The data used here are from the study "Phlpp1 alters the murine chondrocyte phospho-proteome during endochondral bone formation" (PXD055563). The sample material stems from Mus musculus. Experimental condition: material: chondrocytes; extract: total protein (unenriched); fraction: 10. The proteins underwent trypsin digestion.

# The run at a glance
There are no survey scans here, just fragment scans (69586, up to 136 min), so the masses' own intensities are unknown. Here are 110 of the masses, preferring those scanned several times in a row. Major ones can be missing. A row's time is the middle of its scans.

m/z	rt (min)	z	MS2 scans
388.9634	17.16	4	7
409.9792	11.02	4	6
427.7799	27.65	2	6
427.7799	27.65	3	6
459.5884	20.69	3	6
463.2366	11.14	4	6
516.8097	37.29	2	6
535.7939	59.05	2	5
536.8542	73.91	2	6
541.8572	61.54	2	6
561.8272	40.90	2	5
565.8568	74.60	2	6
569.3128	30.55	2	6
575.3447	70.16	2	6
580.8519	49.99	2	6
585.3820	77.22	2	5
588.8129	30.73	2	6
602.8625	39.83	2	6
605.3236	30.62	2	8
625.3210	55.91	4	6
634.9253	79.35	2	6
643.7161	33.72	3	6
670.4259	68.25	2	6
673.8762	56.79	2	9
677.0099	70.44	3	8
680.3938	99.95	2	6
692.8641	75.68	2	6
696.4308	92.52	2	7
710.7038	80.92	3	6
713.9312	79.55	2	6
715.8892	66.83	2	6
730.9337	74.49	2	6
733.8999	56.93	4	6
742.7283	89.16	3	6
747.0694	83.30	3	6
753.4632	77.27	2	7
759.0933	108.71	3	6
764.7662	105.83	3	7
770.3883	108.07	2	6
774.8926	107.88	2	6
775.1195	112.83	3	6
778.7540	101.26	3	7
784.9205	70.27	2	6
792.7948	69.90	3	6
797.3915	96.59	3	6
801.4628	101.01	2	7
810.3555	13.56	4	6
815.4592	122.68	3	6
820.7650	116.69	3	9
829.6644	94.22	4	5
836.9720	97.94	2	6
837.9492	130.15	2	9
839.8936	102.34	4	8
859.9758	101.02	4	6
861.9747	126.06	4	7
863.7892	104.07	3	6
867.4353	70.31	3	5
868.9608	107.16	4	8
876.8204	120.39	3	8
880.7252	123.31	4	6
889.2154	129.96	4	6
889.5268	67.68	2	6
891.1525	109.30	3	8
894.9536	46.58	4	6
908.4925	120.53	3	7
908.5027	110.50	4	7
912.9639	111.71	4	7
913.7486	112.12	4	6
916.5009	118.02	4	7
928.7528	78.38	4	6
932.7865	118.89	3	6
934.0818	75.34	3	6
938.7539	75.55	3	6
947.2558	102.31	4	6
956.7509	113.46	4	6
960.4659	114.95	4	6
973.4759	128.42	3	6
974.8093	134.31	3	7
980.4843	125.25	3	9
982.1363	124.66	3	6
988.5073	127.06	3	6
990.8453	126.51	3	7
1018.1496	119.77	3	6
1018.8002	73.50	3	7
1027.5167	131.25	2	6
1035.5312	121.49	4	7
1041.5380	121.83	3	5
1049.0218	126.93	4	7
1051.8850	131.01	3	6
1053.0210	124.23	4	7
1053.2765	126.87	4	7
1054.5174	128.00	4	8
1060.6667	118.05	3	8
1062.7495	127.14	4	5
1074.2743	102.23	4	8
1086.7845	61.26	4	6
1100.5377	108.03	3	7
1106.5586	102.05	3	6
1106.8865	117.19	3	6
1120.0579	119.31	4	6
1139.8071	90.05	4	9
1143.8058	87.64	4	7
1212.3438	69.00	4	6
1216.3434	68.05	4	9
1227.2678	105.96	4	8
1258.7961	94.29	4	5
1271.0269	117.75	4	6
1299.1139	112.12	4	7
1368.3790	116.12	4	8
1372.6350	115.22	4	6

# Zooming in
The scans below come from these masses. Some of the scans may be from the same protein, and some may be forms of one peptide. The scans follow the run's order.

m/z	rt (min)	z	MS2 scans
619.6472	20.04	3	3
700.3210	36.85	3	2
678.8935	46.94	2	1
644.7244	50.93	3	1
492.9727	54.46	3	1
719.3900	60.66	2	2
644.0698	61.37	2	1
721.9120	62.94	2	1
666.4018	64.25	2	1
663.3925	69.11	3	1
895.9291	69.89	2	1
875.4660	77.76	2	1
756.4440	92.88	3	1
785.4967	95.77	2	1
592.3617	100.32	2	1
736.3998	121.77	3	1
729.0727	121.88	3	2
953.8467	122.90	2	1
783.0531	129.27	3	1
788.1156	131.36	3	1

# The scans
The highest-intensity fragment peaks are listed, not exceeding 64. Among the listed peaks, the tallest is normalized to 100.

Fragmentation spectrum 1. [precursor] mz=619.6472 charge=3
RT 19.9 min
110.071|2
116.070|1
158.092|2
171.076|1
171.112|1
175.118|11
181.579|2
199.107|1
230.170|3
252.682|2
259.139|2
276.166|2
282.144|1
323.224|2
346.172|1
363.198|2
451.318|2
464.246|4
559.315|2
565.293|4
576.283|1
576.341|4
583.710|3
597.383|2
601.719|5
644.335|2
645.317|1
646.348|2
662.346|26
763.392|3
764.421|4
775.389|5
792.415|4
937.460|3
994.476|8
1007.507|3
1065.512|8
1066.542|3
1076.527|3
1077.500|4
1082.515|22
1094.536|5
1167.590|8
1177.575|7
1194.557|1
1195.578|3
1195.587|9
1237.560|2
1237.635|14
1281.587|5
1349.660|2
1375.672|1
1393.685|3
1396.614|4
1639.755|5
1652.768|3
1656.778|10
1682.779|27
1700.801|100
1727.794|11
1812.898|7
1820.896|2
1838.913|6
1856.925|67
Interpreted peaks:
- y1-NH3, 158.09
- y1, 175.12
- y2-NH3, 259.14
- y2, 276.17
- y3-NH3, 346.17
- y3, 363.20
- y4, 464.25
- b2-NH3, 559.32
- y5, 565.29
- b2, 576.34
- y6-H2O, 644.34
- y6-NH3, 645.32
- b3-NH3, 646.35
- y6, 662.35
- y7, 763.39
- a4, 764.42
- b4-NH3, 775.39
- b4, 792.42
- y9, 937.46
- y10, 994.48
- b7, 1007.51
- y11, 1065.51
- a8, 1066.54
- b8-H2O, 1076.53
- b8, 1094.54
- a9, 1167.59
- b9-H2O, 1177.58
- y12, 1194.56
- b9, 1195.59
- y13, 1281.59
- b11-H2O, 1375.67
- b11, 1393.69
- y14, 1396.61
- precursor, 1856.93
Call: (+304.21)-RDSEAGSSTPTTSTR, 0.99

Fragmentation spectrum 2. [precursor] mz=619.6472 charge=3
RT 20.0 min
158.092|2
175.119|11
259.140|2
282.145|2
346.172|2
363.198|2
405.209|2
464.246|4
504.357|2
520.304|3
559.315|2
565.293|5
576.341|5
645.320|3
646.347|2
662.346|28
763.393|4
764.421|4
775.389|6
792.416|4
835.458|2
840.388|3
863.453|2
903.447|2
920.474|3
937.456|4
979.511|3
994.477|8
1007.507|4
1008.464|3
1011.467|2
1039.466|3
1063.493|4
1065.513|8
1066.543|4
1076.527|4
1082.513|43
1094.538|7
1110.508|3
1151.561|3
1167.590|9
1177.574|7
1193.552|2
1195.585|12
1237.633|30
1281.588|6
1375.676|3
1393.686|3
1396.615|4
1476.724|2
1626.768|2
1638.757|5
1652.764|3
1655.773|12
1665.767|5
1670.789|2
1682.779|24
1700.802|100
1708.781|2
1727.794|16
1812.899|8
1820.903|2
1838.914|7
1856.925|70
Same precursor as scan 1 and at about the same time. Shared peaks include that scan's y5, y6, y7, y9, y10, y11, y13 and y14.
Interpreted peaks:
- y1-NH3, 158.09
- y1, 175.12
- y2-NH3, 259.14
- y3-NH3, 346.17
- y3, 363.20
- y4, 464.25
- b2-NH3, 559.32
- y5, 565.29
- b2, 576.34
- y6-NH3, 645.32
- b3-NH3, 646.35
- y6, 662.35
- y7, 763.39
- a4, 764.42
- b4-NH3, 775.39
- b4, 792.42
- a5, 835.46
- b5, 863.45
- b6-NH3, 903.45
- b6, 920.47
- y9, 937.46
- a7, 979.51
- y10, 994.48
- b7, 1007.51
- y11, 1065.51
- a8, 1066.54
- b8-H2O, 1076.53
- b8, 1094.54
- a9, 1167.59
- b9-H2O, 1177.57
- b9, 1195.59
- y13, 1281.59
- b11-H2O, 1375.68
- b11, 1393.69
- y14, 1396.62
- b12-H2O, 1476.72
- precursor, 1856.93
Call: (+304.21)-RDSEAGSSTPTTSTR, 0.99

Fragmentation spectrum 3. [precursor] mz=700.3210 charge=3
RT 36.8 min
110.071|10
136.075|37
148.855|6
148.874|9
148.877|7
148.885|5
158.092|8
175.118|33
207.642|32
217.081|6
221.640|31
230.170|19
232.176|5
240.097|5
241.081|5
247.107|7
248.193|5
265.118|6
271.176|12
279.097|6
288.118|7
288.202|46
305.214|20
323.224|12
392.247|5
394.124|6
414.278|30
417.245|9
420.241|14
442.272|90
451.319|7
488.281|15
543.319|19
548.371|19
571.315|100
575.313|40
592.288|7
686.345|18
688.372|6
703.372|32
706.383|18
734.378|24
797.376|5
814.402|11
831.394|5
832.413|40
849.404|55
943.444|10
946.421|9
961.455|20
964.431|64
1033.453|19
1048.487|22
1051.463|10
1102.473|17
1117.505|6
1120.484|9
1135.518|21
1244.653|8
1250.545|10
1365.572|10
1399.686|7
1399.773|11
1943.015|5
Interpreted peaks:
- Imm-H, 110.07
- Imm-Y, 136.08
- y1-NH3, 158.09
- y1, 175.12
- internal SE, 217.08
- b1²⁺, 221.64
- y2-NH3, 271.18
- internal YD, 279.10
- internal SAE, 288.12
- y2, 288.20
- tag ion, 305.21
- internal YDD, 394.12
- a1, 414.28
- y3, 417.25
- b1, 442.27
- y4, 488.28
- a2, 543.32
- b2, 571.32
- y5, 575.31
- y6-NH3, 686.35
- y6, 703.37
- a3, 706.38
- b3, 734.38
- y7-H2O, 814.40
- b4-H2O, 831.39
- y7, 832.41
- b4, 849.40
- y8-H2O, 943.44
- b5-H2O, 946.42
- y8, 961.46
- b5, 964.43
- b6-H2O, 1033.45
- y9, 1048.49
- b6, 1051.46
- y10-H2O, 1117.51
- b7-H2O, 1120.48
- y10, 1135.52
- y11, 1250.55
- y12, 1365.57
Call: (+304.21)-HEYDDSSEEQSAEIR, 0.99

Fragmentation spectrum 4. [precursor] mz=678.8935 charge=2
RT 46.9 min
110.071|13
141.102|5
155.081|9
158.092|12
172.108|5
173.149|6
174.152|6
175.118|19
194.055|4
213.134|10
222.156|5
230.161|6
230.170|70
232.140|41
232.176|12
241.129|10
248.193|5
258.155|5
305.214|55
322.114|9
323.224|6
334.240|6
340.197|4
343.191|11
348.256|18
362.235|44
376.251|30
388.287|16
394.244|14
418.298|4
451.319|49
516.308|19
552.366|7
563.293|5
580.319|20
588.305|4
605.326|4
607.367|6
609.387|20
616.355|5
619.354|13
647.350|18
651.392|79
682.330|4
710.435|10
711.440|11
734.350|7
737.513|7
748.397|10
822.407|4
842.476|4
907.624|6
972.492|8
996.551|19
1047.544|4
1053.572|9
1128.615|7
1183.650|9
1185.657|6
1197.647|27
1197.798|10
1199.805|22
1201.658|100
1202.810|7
Interpreted peaks:
- tag ion, 305.21
- a1, 334.24
- b1, 362.24
- y1, 451.32
- b3, 516.31
- y2, 552.37
- y3, 609.39
- a4, 619.35
- b4, 647.35
- y4, 710.44
- b5, 748.40
Call: (+304.21)-GPGMTGTK(+304.21), 0.98

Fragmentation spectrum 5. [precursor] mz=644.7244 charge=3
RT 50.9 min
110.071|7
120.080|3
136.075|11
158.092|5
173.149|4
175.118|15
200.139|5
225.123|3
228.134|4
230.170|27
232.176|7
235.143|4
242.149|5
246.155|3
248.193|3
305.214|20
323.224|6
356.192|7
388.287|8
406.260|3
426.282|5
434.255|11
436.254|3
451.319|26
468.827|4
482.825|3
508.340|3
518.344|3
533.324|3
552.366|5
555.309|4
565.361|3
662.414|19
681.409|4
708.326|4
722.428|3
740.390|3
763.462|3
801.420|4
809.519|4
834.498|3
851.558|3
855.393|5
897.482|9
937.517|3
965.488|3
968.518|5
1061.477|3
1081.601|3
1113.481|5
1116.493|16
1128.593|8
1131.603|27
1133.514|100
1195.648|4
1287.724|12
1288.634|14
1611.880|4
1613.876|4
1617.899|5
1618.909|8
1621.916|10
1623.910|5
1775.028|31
Interpreted peaks:
- tag ion, 305.21
- b2²⁺, 426.28
- y1, 451.32
- b3²⁺, 482.83
- b4²⁺, 518.34
- y2, 552.37
- y3, 681.41
- b2, 851.56
- y5, 897.48
- y6, 968.52
- y7, 1081.60
- y8, 1195.65
Call: (+304.21)-K(+304.21)NLASEETK(+304.21), 0.90

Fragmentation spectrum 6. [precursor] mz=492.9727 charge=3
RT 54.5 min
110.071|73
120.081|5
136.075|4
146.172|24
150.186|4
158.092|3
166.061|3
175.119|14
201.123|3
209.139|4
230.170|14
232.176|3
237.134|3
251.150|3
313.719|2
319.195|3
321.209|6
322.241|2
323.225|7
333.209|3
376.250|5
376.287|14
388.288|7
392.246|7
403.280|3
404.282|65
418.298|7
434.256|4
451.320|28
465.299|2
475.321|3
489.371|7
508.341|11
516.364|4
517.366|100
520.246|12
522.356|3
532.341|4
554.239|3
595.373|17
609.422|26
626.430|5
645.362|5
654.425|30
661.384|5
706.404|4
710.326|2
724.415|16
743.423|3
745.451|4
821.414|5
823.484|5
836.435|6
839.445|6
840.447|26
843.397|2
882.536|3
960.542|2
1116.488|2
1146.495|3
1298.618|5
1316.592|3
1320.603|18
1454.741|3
Interpreted peaks:
- Imm-H, 110.07
- internal HV-CO, 209.14
- internal HV, 237.13
- internal IH, 251.15
- a1, 376.29
- b1, 404.28
- y1, 451.32
- a2, 489.37
- y2, 508.34
- b2, 517.37
- y3, 595.37
- a3, 626.43
- b3, 654.43
- y4-H2O, 706.40
- y4, 724.42
- y5, 823.48
- b5, 882.54
- y6, 960.54
Call: (+304.21)-VIHVESGK(+304.21), 0.99

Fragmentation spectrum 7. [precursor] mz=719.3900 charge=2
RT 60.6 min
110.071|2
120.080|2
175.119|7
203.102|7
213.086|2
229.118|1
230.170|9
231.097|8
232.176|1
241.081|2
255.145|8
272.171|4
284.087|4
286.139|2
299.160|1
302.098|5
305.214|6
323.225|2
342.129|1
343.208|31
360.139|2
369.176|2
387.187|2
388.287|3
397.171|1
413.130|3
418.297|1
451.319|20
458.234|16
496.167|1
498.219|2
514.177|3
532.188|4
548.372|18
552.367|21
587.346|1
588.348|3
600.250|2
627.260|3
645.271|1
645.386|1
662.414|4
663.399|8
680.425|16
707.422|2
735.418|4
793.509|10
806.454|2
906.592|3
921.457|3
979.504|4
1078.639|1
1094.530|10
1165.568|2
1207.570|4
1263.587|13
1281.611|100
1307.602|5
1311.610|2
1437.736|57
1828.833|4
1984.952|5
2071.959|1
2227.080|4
Interpreted peaks:
- a2, 203.10
- b2-H2O, 213.09
- b2, 231.10
- internal EGD-H2O, 284.09
- internal GDL, 286.14
- internal EGD, 302.10
- tag ion, 305.21
- b3-H2O, 342.13
- b3, 360.14
- y1, 451.32
- b5-H2O, 514.18
- b5, 532.19
- y2, 552.37
- b6-H2O, 627.26
- b6, 645.27
- y3-H2O, 662.41
- y3-NH3, 663.40
- y3, 680.43
- y4, 793.51
- y5, 906.59
- y7, 1078.64
Call: TEEGDLLQTK(+304.21), 0.99

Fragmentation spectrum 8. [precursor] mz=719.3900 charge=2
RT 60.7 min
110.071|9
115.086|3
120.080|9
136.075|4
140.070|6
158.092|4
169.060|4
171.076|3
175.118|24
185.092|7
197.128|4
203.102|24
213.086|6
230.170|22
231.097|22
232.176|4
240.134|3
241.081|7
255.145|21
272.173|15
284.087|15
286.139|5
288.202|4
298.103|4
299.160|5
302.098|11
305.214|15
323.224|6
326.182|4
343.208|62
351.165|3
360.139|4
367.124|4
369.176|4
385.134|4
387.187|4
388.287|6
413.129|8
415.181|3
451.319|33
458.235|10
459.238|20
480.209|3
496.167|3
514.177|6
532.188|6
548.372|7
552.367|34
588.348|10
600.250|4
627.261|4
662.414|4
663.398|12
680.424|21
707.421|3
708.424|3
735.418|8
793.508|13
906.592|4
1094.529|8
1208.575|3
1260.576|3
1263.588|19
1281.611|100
Same precursor as scan 7 and at about the same time. The peaks in common include scan 7's b2, b3, b5, y1, y2, y3, y4 and y5.
Interpreted peaks:
- a2, 203.10
- b2-H2O, 213.09
- b2, 231.10
- internal EGD-H2O, 284.09
- internal GDL, 286.14
- internal EGD, 302.10
- tag ion, 305.21
- b3, 360.14
- internal EGDL, 415.18
- y1, 451.32
- b5-H2O, 514.18
- b5, 532.19
- y2, 552.37
- b6-H2O, 627.26
- y3-H2O, 662.41
- y3-NH3, 663.40
- y3, 680.42
- y4, 793.51
- y5, 906.59
Call: TEEGDLLQTK(+304.21), 0.99

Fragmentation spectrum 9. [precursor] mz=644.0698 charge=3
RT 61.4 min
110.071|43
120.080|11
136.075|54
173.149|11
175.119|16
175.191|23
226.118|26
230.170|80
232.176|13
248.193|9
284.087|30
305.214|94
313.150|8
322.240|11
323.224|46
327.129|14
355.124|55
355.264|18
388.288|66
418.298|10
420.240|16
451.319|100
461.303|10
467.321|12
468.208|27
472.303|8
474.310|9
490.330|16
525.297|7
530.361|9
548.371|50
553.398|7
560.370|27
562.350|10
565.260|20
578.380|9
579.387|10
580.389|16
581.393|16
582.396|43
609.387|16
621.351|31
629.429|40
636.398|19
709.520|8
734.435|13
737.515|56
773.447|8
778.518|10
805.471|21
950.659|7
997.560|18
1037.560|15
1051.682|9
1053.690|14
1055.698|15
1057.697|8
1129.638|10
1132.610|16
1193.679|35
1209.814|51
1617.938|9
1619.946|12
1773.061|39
Interpreted peaks: -
Call: none found

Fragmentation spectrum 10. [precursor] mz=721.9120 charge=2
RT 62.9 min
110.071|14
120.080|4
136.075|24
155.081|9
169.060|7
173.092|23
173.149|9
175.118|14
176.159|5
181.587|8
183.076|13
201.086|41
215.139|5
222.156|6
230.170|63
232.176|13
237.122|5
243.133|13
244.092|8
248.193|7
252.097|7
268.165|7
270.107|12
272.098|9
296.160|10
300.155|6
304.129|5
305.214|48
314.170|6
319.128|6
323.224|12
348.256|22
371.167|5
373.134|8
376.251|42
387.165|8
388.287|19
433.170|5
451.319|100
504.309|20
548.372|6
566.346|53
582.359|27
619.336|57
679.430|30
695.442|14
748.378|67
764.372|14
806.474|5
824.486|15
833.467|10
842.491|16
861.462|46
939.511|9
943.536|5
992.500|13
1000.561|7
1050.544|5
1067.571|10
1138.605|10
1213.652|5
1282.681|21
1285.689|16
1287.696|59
Interpreted peaks:
- tag ion, 305.21
- a1, 348.26
- internal QDE, 373.13
- b1, 376.25
- y1, 451.32
- b2, 504.31
- y2, 582.36
- b3, 619.34
- y3, 695.44
- b4, 748.38
- y4-H2O, 806.47
- y4, 824.49
- a5, 833.47
- b5, 861.46
- y5, 939.51
- b6, 992.50
- y6-NH3, 1050.54
- y6, 1067.57
Call: (+304.21)-AQDELMK(+304.21), 0.99

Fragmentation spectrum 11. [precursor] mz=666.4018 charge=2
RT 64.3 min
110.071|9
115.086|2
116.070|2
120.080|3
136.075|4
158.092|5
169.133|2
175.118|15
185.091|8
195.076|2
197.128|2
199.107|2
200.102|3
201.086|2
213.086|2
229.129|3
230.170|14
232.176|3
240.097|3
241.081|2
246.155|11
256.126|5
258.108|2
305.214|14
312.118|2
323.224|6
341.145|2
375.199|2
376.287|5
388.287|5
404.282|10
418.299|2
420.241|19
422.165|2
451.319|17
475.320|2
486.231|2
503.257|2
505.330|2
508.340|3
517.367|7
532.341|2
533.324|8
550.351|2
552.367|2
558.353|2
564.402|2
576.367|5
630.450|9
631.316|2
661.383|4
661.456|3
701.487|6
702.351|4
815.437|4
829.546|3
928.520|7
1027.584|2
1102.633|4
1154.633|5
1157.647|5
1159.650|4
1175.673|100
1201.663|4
Interpreted peaks:
- y1-NH3, 158.09
- y1, 175.12
- y2-NH3, 229.13
- y2, 246.16
- tag ion, 305.21
- y3, 375.20
- a1, 376.29
- b1, 404.28
- y4-NH3, 486.23
- y4, 503.26
- b2, 517.37
- b3, 630.45
- y5, 631.32
- b4, 701.49
- y6, 702.35
- y7, 815.44
- b5, 829.55
- y8, 928.52
Call: (+304.21)-VLLAQQEAR, 0.99

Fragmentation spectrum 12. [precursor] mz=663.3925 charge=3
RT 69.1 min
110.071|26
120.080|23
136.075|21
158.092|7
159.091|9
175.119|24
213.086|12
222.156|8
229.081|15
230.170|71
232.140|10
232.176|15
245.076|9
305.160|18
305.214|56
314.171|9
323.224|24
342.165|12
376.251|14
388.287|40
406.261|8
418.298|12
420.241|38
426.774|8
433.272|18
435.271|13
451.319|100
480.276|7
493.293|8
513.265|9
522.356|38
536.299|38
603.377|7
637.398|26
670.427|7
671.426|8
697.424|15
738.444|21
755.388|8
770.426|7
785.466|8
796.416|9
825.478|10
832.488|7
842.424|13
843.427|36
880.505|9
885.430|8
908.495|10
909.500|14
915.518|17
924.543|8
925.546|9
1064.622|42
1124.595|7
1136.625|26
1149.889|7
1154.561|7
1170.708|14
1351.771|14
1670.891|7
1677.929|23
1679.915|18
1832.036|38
Interpreted peaks:
- Imm-W, 159.09
- tag ion, 305.21
- b1, 420.24
- b2²⁺, 426.77
- y1, 451.32
- y2, 637.40
- y3, 738.44
- y4, 825.48
- y5, 924.54
- y5 iso1, 925.55
- b4, 1064.62
- y7, 1136.63
- b7, 1351.77
Call: (+304.21)-DK(+304.21)PDVSTWK(+304.21), 0.99

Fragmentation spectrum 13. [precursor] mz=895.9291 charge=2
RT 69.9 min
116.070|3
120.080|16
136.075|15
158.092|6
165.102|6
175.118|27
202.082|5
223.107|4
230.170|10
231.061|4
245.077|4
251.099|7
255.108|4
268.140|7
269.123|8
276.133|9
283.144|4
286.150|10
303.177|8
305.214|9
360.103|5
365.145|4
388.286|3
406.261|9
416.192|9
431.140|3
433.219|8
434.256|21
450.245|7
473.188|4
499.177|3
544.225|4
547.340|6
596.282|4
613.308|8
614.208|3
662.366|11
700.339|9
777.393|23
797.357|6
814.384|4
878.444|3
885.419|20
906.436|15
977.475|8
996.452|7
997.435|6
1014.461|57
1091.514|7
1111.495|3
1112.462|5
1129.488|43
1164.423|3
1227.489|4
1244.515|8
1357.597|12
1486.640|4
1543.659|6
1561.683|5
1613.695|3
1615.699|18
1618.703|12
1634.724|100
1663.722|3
Interpreted peaks:
- Imm-F, 120.08
- Imm-Y, 136.08
- y1-NH3, 158.09
- y1, 175.12
- internal NS, 202.08
- internal DD, 231.06
- internal DE, 245.08
- internal FQ, 276.13
- y2-NH3, 286.15
- y2, 303.18
- tag ion, 305.21
- internal DDE, 360.10
- internal NSY, 365.15
- a1, 406.26
- internal DDEA, 431.14
- y3-NH3, 433.22
- b1, 434.26
- y3, 450.25
- internal IDDE, 473.19
- b2, 547.34
- y4-NH3, 596.28
- y4, 613.31
- b3, 662.37
- y5, 700.34
- b4, 777.39
- y6-NH3, 797.36
- y6, 814.38
- a5, 878.44
- y7, 885.42
- b5, 906.44
- b6, 977.48
- y8-H2O, 996.45
- y8-NH3, 997.44
- y8, 1014.46
- b7, 1091.51
- y9-NH3, 1112.46
- y9, 1129.49
- y10-NH3, 1227.49
- y10, 1244.52
- y11, 1357.60
Call: (+304.21)-EIDDEANSYFQR, 0.99

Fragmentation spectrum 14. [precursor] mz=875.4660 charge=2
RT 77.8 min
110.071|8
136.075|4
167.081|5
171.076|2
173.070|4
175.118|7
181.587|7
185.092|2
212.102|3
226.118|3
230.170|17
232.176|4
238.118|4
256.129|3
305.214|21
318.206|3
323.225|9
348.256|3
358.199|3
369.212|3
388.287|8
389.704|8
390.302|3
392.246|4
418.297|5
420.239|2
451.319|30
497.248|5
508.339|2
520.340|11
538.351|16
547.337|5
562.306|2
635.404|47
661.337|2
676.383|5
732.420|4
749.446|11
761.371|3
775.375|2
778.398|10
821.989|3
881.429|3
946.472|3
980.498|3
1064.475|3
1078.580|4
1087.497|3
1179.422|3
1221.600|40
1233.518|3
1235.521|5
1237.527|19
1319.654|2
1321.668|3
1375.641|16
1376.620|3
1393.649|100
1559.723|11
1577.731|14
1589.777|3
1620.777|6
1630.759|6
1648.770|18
Interpreted peaks: -
Call: not identified

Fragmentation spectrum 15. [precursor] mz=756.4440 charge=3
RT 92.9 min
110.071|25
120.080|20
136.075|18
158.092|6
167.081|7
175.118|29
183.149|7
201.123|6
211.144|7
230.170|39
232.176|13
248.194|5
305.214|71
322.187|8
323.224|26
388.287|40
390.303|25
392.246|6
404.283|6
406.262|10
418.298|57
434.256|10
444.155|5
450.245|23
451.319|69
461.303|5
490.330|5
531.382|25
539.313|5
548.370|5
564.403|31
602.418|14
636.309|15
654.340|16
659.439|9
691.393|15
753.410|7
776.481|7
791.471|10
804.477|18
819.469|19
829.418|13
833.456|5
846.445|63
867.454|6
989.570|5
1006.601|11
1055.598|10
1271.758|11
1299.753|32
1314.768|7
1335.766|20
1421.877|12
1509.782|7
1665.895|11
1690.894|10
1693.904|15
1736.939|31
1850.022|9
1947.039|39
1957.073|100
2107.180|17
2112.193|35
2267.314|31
Interpreted peaks:
- Imm-F, 120.08
- y1-NH3, 158.09
- y1, 175.12
- tag ion, 305.21
- y2, 322.19
- a1, 390.30
- b1, 418.30
- y3, 450.25
- b2, 531.38
- b3, 602.42
- y5, 636.31
- b4, 659.44
- a5, 791.47
- b5, 819.47
- y7-NH3, 829.42
- y12²⁺, 833.46
- y7, 846.45
- b7, 989.57
- y9, 1335.77
- b8, 1421.88
- y12, 1665.90
- y13, 1736.94
- y14, 1850.02
- precursor, 2267.31
Call: (+304.21)-LIAGC(+57.02)IGK(+304.21)PLGEQFR, 0.99

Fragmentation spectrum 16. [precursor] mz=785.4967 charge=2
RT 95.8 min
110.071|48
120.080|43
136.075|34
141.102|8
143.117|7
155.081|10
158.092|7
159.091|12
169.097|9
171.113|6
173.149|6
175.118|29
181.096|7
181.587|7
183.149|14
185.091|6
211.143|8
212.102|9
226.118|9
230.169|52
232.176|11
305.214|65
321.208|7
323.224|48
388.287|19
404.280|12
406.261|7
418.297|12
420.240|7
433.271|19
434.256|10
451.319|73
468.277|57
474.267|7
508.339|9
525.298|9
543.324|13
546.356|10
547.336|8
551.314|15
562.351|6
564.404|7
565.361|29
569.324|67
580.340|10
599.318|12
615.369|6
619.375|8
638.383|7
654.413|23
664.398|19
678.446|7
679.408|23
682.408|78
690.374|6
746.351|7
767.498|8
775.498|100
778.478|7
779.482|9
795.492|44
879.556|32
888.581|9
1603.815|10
Interpreted peaks:
- Imm-Y, 136.08
- internal IP-CO, 183.15
- internal IP, 211.14
- tag ion, 305.21
- y1, 451.32
- b1, 468.28
- b2-H2O, 551.31
- y2, 565.36
- b2, 569.32
- a3, 654.41
- b3-H2O, 664.40
- y3, 678.45
- b3, 682.41
- a4, 767.50
- y4, 775.50
- b4, 795.49
- y5, 888.58
Call: (+304.21)-YTIIPLNK(+304.21), 0.99

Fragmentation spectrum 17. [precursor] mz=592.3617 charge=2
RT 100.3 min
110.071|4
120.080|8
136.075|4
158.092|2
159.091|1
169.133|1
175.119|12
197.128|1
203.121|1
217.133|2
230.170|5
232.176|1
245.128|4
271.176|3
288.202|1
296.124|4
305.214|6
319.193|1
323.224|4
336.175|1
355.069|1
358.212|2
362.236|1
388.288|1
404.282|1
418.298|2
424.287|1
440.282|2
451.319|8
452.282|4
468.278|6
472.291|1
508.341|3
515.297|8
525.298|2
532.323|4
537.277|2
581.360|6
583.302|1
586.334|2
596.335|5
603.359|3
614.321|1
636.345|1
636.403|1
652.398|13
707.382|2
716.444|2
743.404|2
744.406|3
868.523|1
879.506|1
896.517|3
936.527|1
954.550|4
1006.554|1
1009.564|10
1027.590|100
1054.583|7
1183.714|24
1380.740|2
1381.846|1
Interpreted peaks:
- Imm-F, 120.08
- Imm-Y, 136.08
- y1-NH3, 158.09
- y1, 175.12
- y2-NH3, 271.18
- y2, 288.20
- tag ion, 305.21
- internal PFL, 358.21
- a1, 440.28
- b1, 468.28
- y4-NH3, 515.30
- y4, 532.32
- b2, 581.36
- y5-NH3, 586.33
- y5, 603.36
- b3, 652.40
- y6, 716.44
- a5, 868.52
- b5, 896.52
- precursor, 1183.71
Call: (+304.21)-YLAPFLR, 0.99

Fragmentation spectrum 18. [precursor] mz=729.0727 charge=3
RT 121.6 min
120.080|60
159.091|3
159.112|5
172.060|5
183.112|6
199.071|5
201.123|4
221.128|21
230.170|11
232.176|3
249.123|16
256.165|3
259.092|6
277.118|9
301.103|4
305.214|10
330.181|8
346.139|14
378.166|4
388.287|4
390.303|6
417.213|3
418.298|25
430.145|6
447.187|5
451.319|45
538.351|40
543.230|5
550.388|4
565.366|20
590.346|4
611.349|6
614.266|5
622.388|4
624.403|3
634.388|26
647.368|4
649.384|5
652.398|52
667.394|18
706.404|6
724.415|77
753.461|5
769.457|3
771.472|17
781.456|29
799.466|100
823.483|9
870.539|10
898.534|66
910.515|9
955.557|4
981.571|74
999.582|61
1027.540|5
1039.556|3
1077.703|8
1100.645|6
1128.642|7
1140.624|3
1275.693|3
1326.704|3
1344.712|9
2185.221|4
Interpreted peaks:
- Imm-F, 120.08
- internal VT-H2O, 183.11
- internal VT, 201.12
- internal TF-CO, 221.13
- internal TF, 249.12
- internal FE, 277.12
- tag ion, 305.21
- internal TFE, 378.17
- a1, 390.30
- b1, 418.30
- y1, 451.32
- y2, 538.35
- b2, 565.37
- a3, 624.40
- b3-H2O, 634.39
- y3-H2O, 649.38
- b3, 652.40
- y3, 667.39
- y4-H2O, 706.40
- y4, 724.42
- a4, 771.47
- b4-H2O, 781.46
- b4, 799.47
- y5, 823.48
- a5, 870.54
- b5, 898.53
- y6, 910.52
- b6-H2O, 981.57
- b6, 999.58
- y7, 1039.56
- b7-H2O, 1128.64
- b8, 1275.69
- b9-H2O, 1344.71
Call: (+304.21)-LFSFVTFESVGESK(+304.21), 0.99

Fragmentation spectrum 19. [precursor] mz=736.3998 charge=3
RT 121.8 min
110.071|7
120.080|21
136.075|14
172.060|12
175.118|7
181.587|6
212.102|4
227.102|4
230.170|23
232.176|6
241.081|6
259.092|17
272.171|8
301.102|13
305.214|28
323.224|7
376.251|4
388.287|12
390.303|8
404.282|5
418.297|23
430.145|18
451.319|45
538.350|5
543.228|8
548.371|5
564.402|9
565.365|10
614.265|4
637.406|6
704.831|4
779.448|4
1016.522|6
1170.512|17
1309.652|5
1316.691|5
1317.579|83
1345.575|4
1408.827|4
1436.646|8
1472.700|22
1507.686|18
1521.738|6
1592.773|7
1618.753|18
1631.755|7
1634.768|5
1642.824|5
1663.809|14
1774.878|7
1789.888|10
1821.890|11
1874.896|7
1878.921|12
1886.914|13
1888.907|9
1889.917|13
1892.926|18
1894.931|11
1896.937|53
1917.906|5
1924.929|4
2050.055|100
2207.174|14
Interpreted peaks:
- Imm-F, 120.08
- tag ion, 305.21
- a1, 390.30
- b1, 418.30
- y1, 451.32
- y2, 538.35
- b2, 565.37
- y9, 1309.65
- y12, 1642.82
- y13, 1789.89
- precursor, 2207.17
Call: (+304.21)-LFSFVTFESVGESK(+304.21) with a sodium ion in place of a proton (+21.982 Da); the site is not settled, 0.40

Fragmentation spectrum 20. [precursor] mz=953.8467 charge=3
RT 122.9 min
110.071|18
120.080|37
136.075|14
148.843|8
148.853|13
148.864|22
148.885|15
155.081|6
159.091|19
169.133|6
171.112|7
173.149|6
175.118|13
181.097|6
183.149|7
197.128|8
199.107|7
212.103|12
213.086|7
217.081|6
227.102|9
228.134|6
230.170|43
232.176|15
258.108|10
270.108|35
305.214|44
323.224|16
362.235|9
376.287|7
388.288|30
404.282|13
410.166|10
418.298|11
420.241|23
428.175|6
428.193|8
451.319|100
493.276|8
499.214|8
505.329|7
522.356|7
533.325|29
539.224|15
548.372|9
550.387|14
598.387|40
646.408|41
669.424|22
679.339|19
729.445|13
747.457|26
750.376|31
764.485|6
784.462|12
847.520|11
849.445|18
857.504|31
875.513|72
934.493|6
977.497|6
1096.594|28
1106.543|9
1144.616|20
Interpreted peaks:
- Imm-F, 120.08
- internal PG, 155.08
- Imm-W, 159.09
- internal PT-CO, 171.11
- internal PT-H2O, 181.10
- internal PT, 199.11
- internal PGD, 270.11
- tag ion, 305.21
- b1, 420.24
- internal PTND, 428.18
- y1, 451.32
- internal PTNDA, 499.21
- a2, 505.33
- b2, 533.33
- y2, 598.39
- b3, 646.41
- y3, 669.42
- b4-H2O, 729.45
- b4, 747.46
- a5, 847.52
- y12-NH3²⁺, 849.45
- b5-H2O, 857.50
- b5, 875.51
- y7, 1096.59
- b8, 1144.62
Call: (+304.21)-DLLTQPGDWTLFAPTNDAFK(+304.21) selected as M+1, 0.99

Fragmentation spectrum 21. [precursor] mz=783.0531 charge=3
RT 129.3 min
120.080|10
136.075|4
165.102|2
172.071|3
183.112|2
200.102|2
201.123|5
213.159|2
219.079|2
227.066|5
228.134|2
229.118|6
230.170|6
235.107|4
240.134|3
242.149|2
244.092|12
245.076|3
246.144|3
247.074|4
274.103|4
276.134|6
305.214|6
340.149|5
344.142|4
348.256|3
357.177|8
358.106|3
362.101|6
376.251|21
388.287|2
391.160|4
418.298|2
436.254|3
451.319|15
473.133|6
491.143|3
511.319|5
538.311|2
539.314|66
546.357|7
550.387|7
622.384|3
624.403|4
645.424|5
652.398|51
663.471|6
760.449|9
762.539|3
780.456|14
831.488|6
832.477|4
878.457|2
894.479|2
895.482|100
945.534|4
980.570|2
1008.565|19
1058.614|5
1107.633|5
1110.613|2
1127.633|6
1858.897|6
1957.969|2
Interpreted peaks:
- Imm-F, 120.08
- Imm-Y, 136.08
- internal GN, 172.07
- internal QA, 200.10
- internal LV, 213.16
- internal DM-CO, 219.08
- internal ED-H2O, 227.07
- y2-H2O, 228.13
- y2-NH3, 229.12
- internal LQ, 242.15
- internal QD, 244.09
- internal ED, 245.08
- y2, 246.14
- internal DM, 247.07
- internal FQ, 276.13
- tag ion, 305.21
- internal VED, 344.14
- a1, 348.26
- internal LQD, 357.18
- internal DMD, 362.10
- b1, 376.25
- internal DFQ, 391.16
- internal EDMD, 491.14
- a2, 511.32
- b2, 539.31
- a3, 624.40
- b3, 652.40
- b4, 780.46
- b5-NH3, 878.46
- b5, 895.48
- a6, 980.57
- b6, 1008.57
- b7, 1107.63
Call: (+304.21)-AYLQDLVEDMDFQATGNI, 0.90

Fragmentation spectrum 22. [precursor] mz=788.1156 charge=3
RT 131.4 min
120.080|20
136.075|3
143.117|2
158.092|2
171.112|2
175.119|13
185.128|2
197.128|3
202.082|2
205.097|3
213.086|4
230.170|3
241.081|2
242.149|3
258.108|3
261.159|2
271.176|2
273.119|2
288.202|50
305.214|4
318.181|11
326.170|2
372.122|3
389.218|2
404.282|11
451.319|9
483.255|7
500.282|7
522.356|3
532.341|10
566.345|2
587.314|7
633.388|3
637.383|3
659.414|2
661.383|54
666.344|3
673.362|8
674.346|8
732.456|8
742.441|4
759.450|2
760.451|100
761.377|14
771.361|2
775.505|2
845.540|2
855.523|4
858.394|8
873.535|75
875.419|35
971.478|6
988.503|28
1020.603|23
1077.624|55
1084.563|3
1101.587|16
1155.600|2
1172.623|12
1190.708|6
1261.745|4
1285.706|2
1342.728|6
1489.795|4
Interpreted peaks:
- Imm-F, 120.08
- internal GL-CO, 143.12
- y1-NH3, 158.09
- internal GL, 171.11
- y1, 175.12
- internal LA, 185.13
- internal NS, 202.08
- internal FG, 205.10
- internal PD, 213.09
- internal GLA, 242.15
- internal QE, 258.11
- internal IF, 261.16
- y2-NH3, 271.18
- y2, 288.20
- tag ion, 305.21
- internal IFG, 318.18
- internal PDL, 326.17
- internal FGLA, 389.22
- b1, 404.28
- y4-NH3, 483.26
- y4, 500.28
- b2, 532.34
- y5, 587.31
- a3, 633.39
- b3, 661.38
- y6, 674.35
- a4, 732.46
- b4-H2O, 742.44
- b4, 760.45
- y7, 761.38
- a5, 845.54
- b5-H2O, 855.52
- y8-NH3, 858.39
- b5, 873.54
- y8, 875.42
- y9-NH3, 971.48
- y9, 988.50
- b6, 1020.60
- b7, 1077.62
- y10-NH3, 1084.56
- y10, 1101.59
- y11-NH3, 1155.60
- y11, 1172.62
- b8, 1190.71
- b9, 1261.75
- y12, 1285.71
- y13, 1342.73
- y14, 1489.80
Call: (+304.21)-VQEVIFGLALLNSSSPDLR, 0.99

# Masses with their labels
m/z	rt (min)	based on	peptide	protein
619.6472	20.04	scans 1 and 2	(+304.21)-RDSEAGSSTPTTSTR	Smarca4
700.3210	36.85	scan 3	(+304.21)-HEYDDSSEEQSAEIR	a variant or close relative of Rbm10
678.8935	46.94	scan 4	(+304.21)-GPGMTGTK(+304.21)	Rbm10
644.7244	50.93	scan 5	(+304.21)-K(+304.21)NLASEETK(+304.21)	Smc2
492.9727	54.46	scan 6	(+304.21)-VIHVESGK(+304.21)	Smarca4
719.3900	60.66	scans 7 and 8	TEEGDLLQTK(+304.21)	Smc2
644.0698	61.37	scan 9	unassigned	-
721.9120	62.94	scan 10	(+304.21)-AQDELMK(+304.21)	Smc2
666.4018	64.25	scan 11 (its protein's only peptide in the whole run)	(+304.21)-VLLAQQEAR	Leng1 (rests on one peptide)
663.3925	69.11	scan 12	(+304.21)-DK(+304.21)PDVSTWK(+304.21)	Irf3
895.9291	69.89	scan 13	(+304.21)-EIDDEANSYFQR	Cnot1
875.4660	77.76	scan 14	unassigned	-
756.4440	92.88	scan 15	(+304.21)-LIAGC(+57.02)IGK(+304.21)PLGEQFR	Xpo5
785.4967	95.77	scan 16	(+304.21)-YTIIPLNK(+304.21)	Smc2
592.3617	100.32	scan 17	(+304.21)-YLAPFLR	Cnot1
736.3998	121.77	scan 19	(+304.21)-LFSFVTFESVGESK(+304.21) and a sodium ion in place of a proton (+21.982 Da), position not fixed by the fragments (only a guess)	Xpo5, if the peptide is right
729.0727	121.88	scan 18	(+304.21)-LFSFVTFESVGESK(+304.21)	Xpo5
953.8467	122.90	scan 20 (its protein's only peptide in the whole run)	(+304.21)-DLLTQPGDWTLFAPTNDAFK(+304.21) selected as M+1	Postn (rests on one peptide)
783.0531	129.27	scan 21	(+304.21)-AYLQDLVEDMDFQATGNI	Irf3
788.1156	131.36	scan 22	(+304.21)-VQEVIFGLALLNSSSPDLR	Cnot1

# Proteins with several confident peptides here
- Scans 1, 2 and 6: 2 peptides of SWI/SNF-related matrix-associated actin-dependent regulator of chromatin subfamily A member 4 (Smarca4, Q3TKT4). These scans cover residues 619-626 and 1382-1396 of its 1613 residues.
- Scans 3 and 4: 2 peptides of RNA-binding protein 10 (Rbm10, Q99KG3) or of its close relatives.
- Scans 5, 7, 8, 10 and 16: 4 peptides of Structural maintenance of chromosomes protein 2 (Smc2, Q8CG48). These scans cover residues 322-330, 573-580, 723-732 and 871-877 of its 1191 residues.
- Scans 12 and 21: 2 peptides of Interferon regulatory factor 3 (Irf3, P70671). These scans cover residues 69-77 and 402-419 of its 419 residues.
- Scans 13, 17 and 22: 3 peptides of CCR4-NOT transcription complex subunit 1 (Cnot1, Q6ZQ08). These scans cover residues 124-142, 842-853 and 2073-2079 of its 2375 residues.
- Scans 15 and 18: 2 peptides of Exportin-5 (Xpo5, Q924C1). These scans cover residues 577-590 and 1153-1167 of its 1204 residues. Scan 19 may belong here too.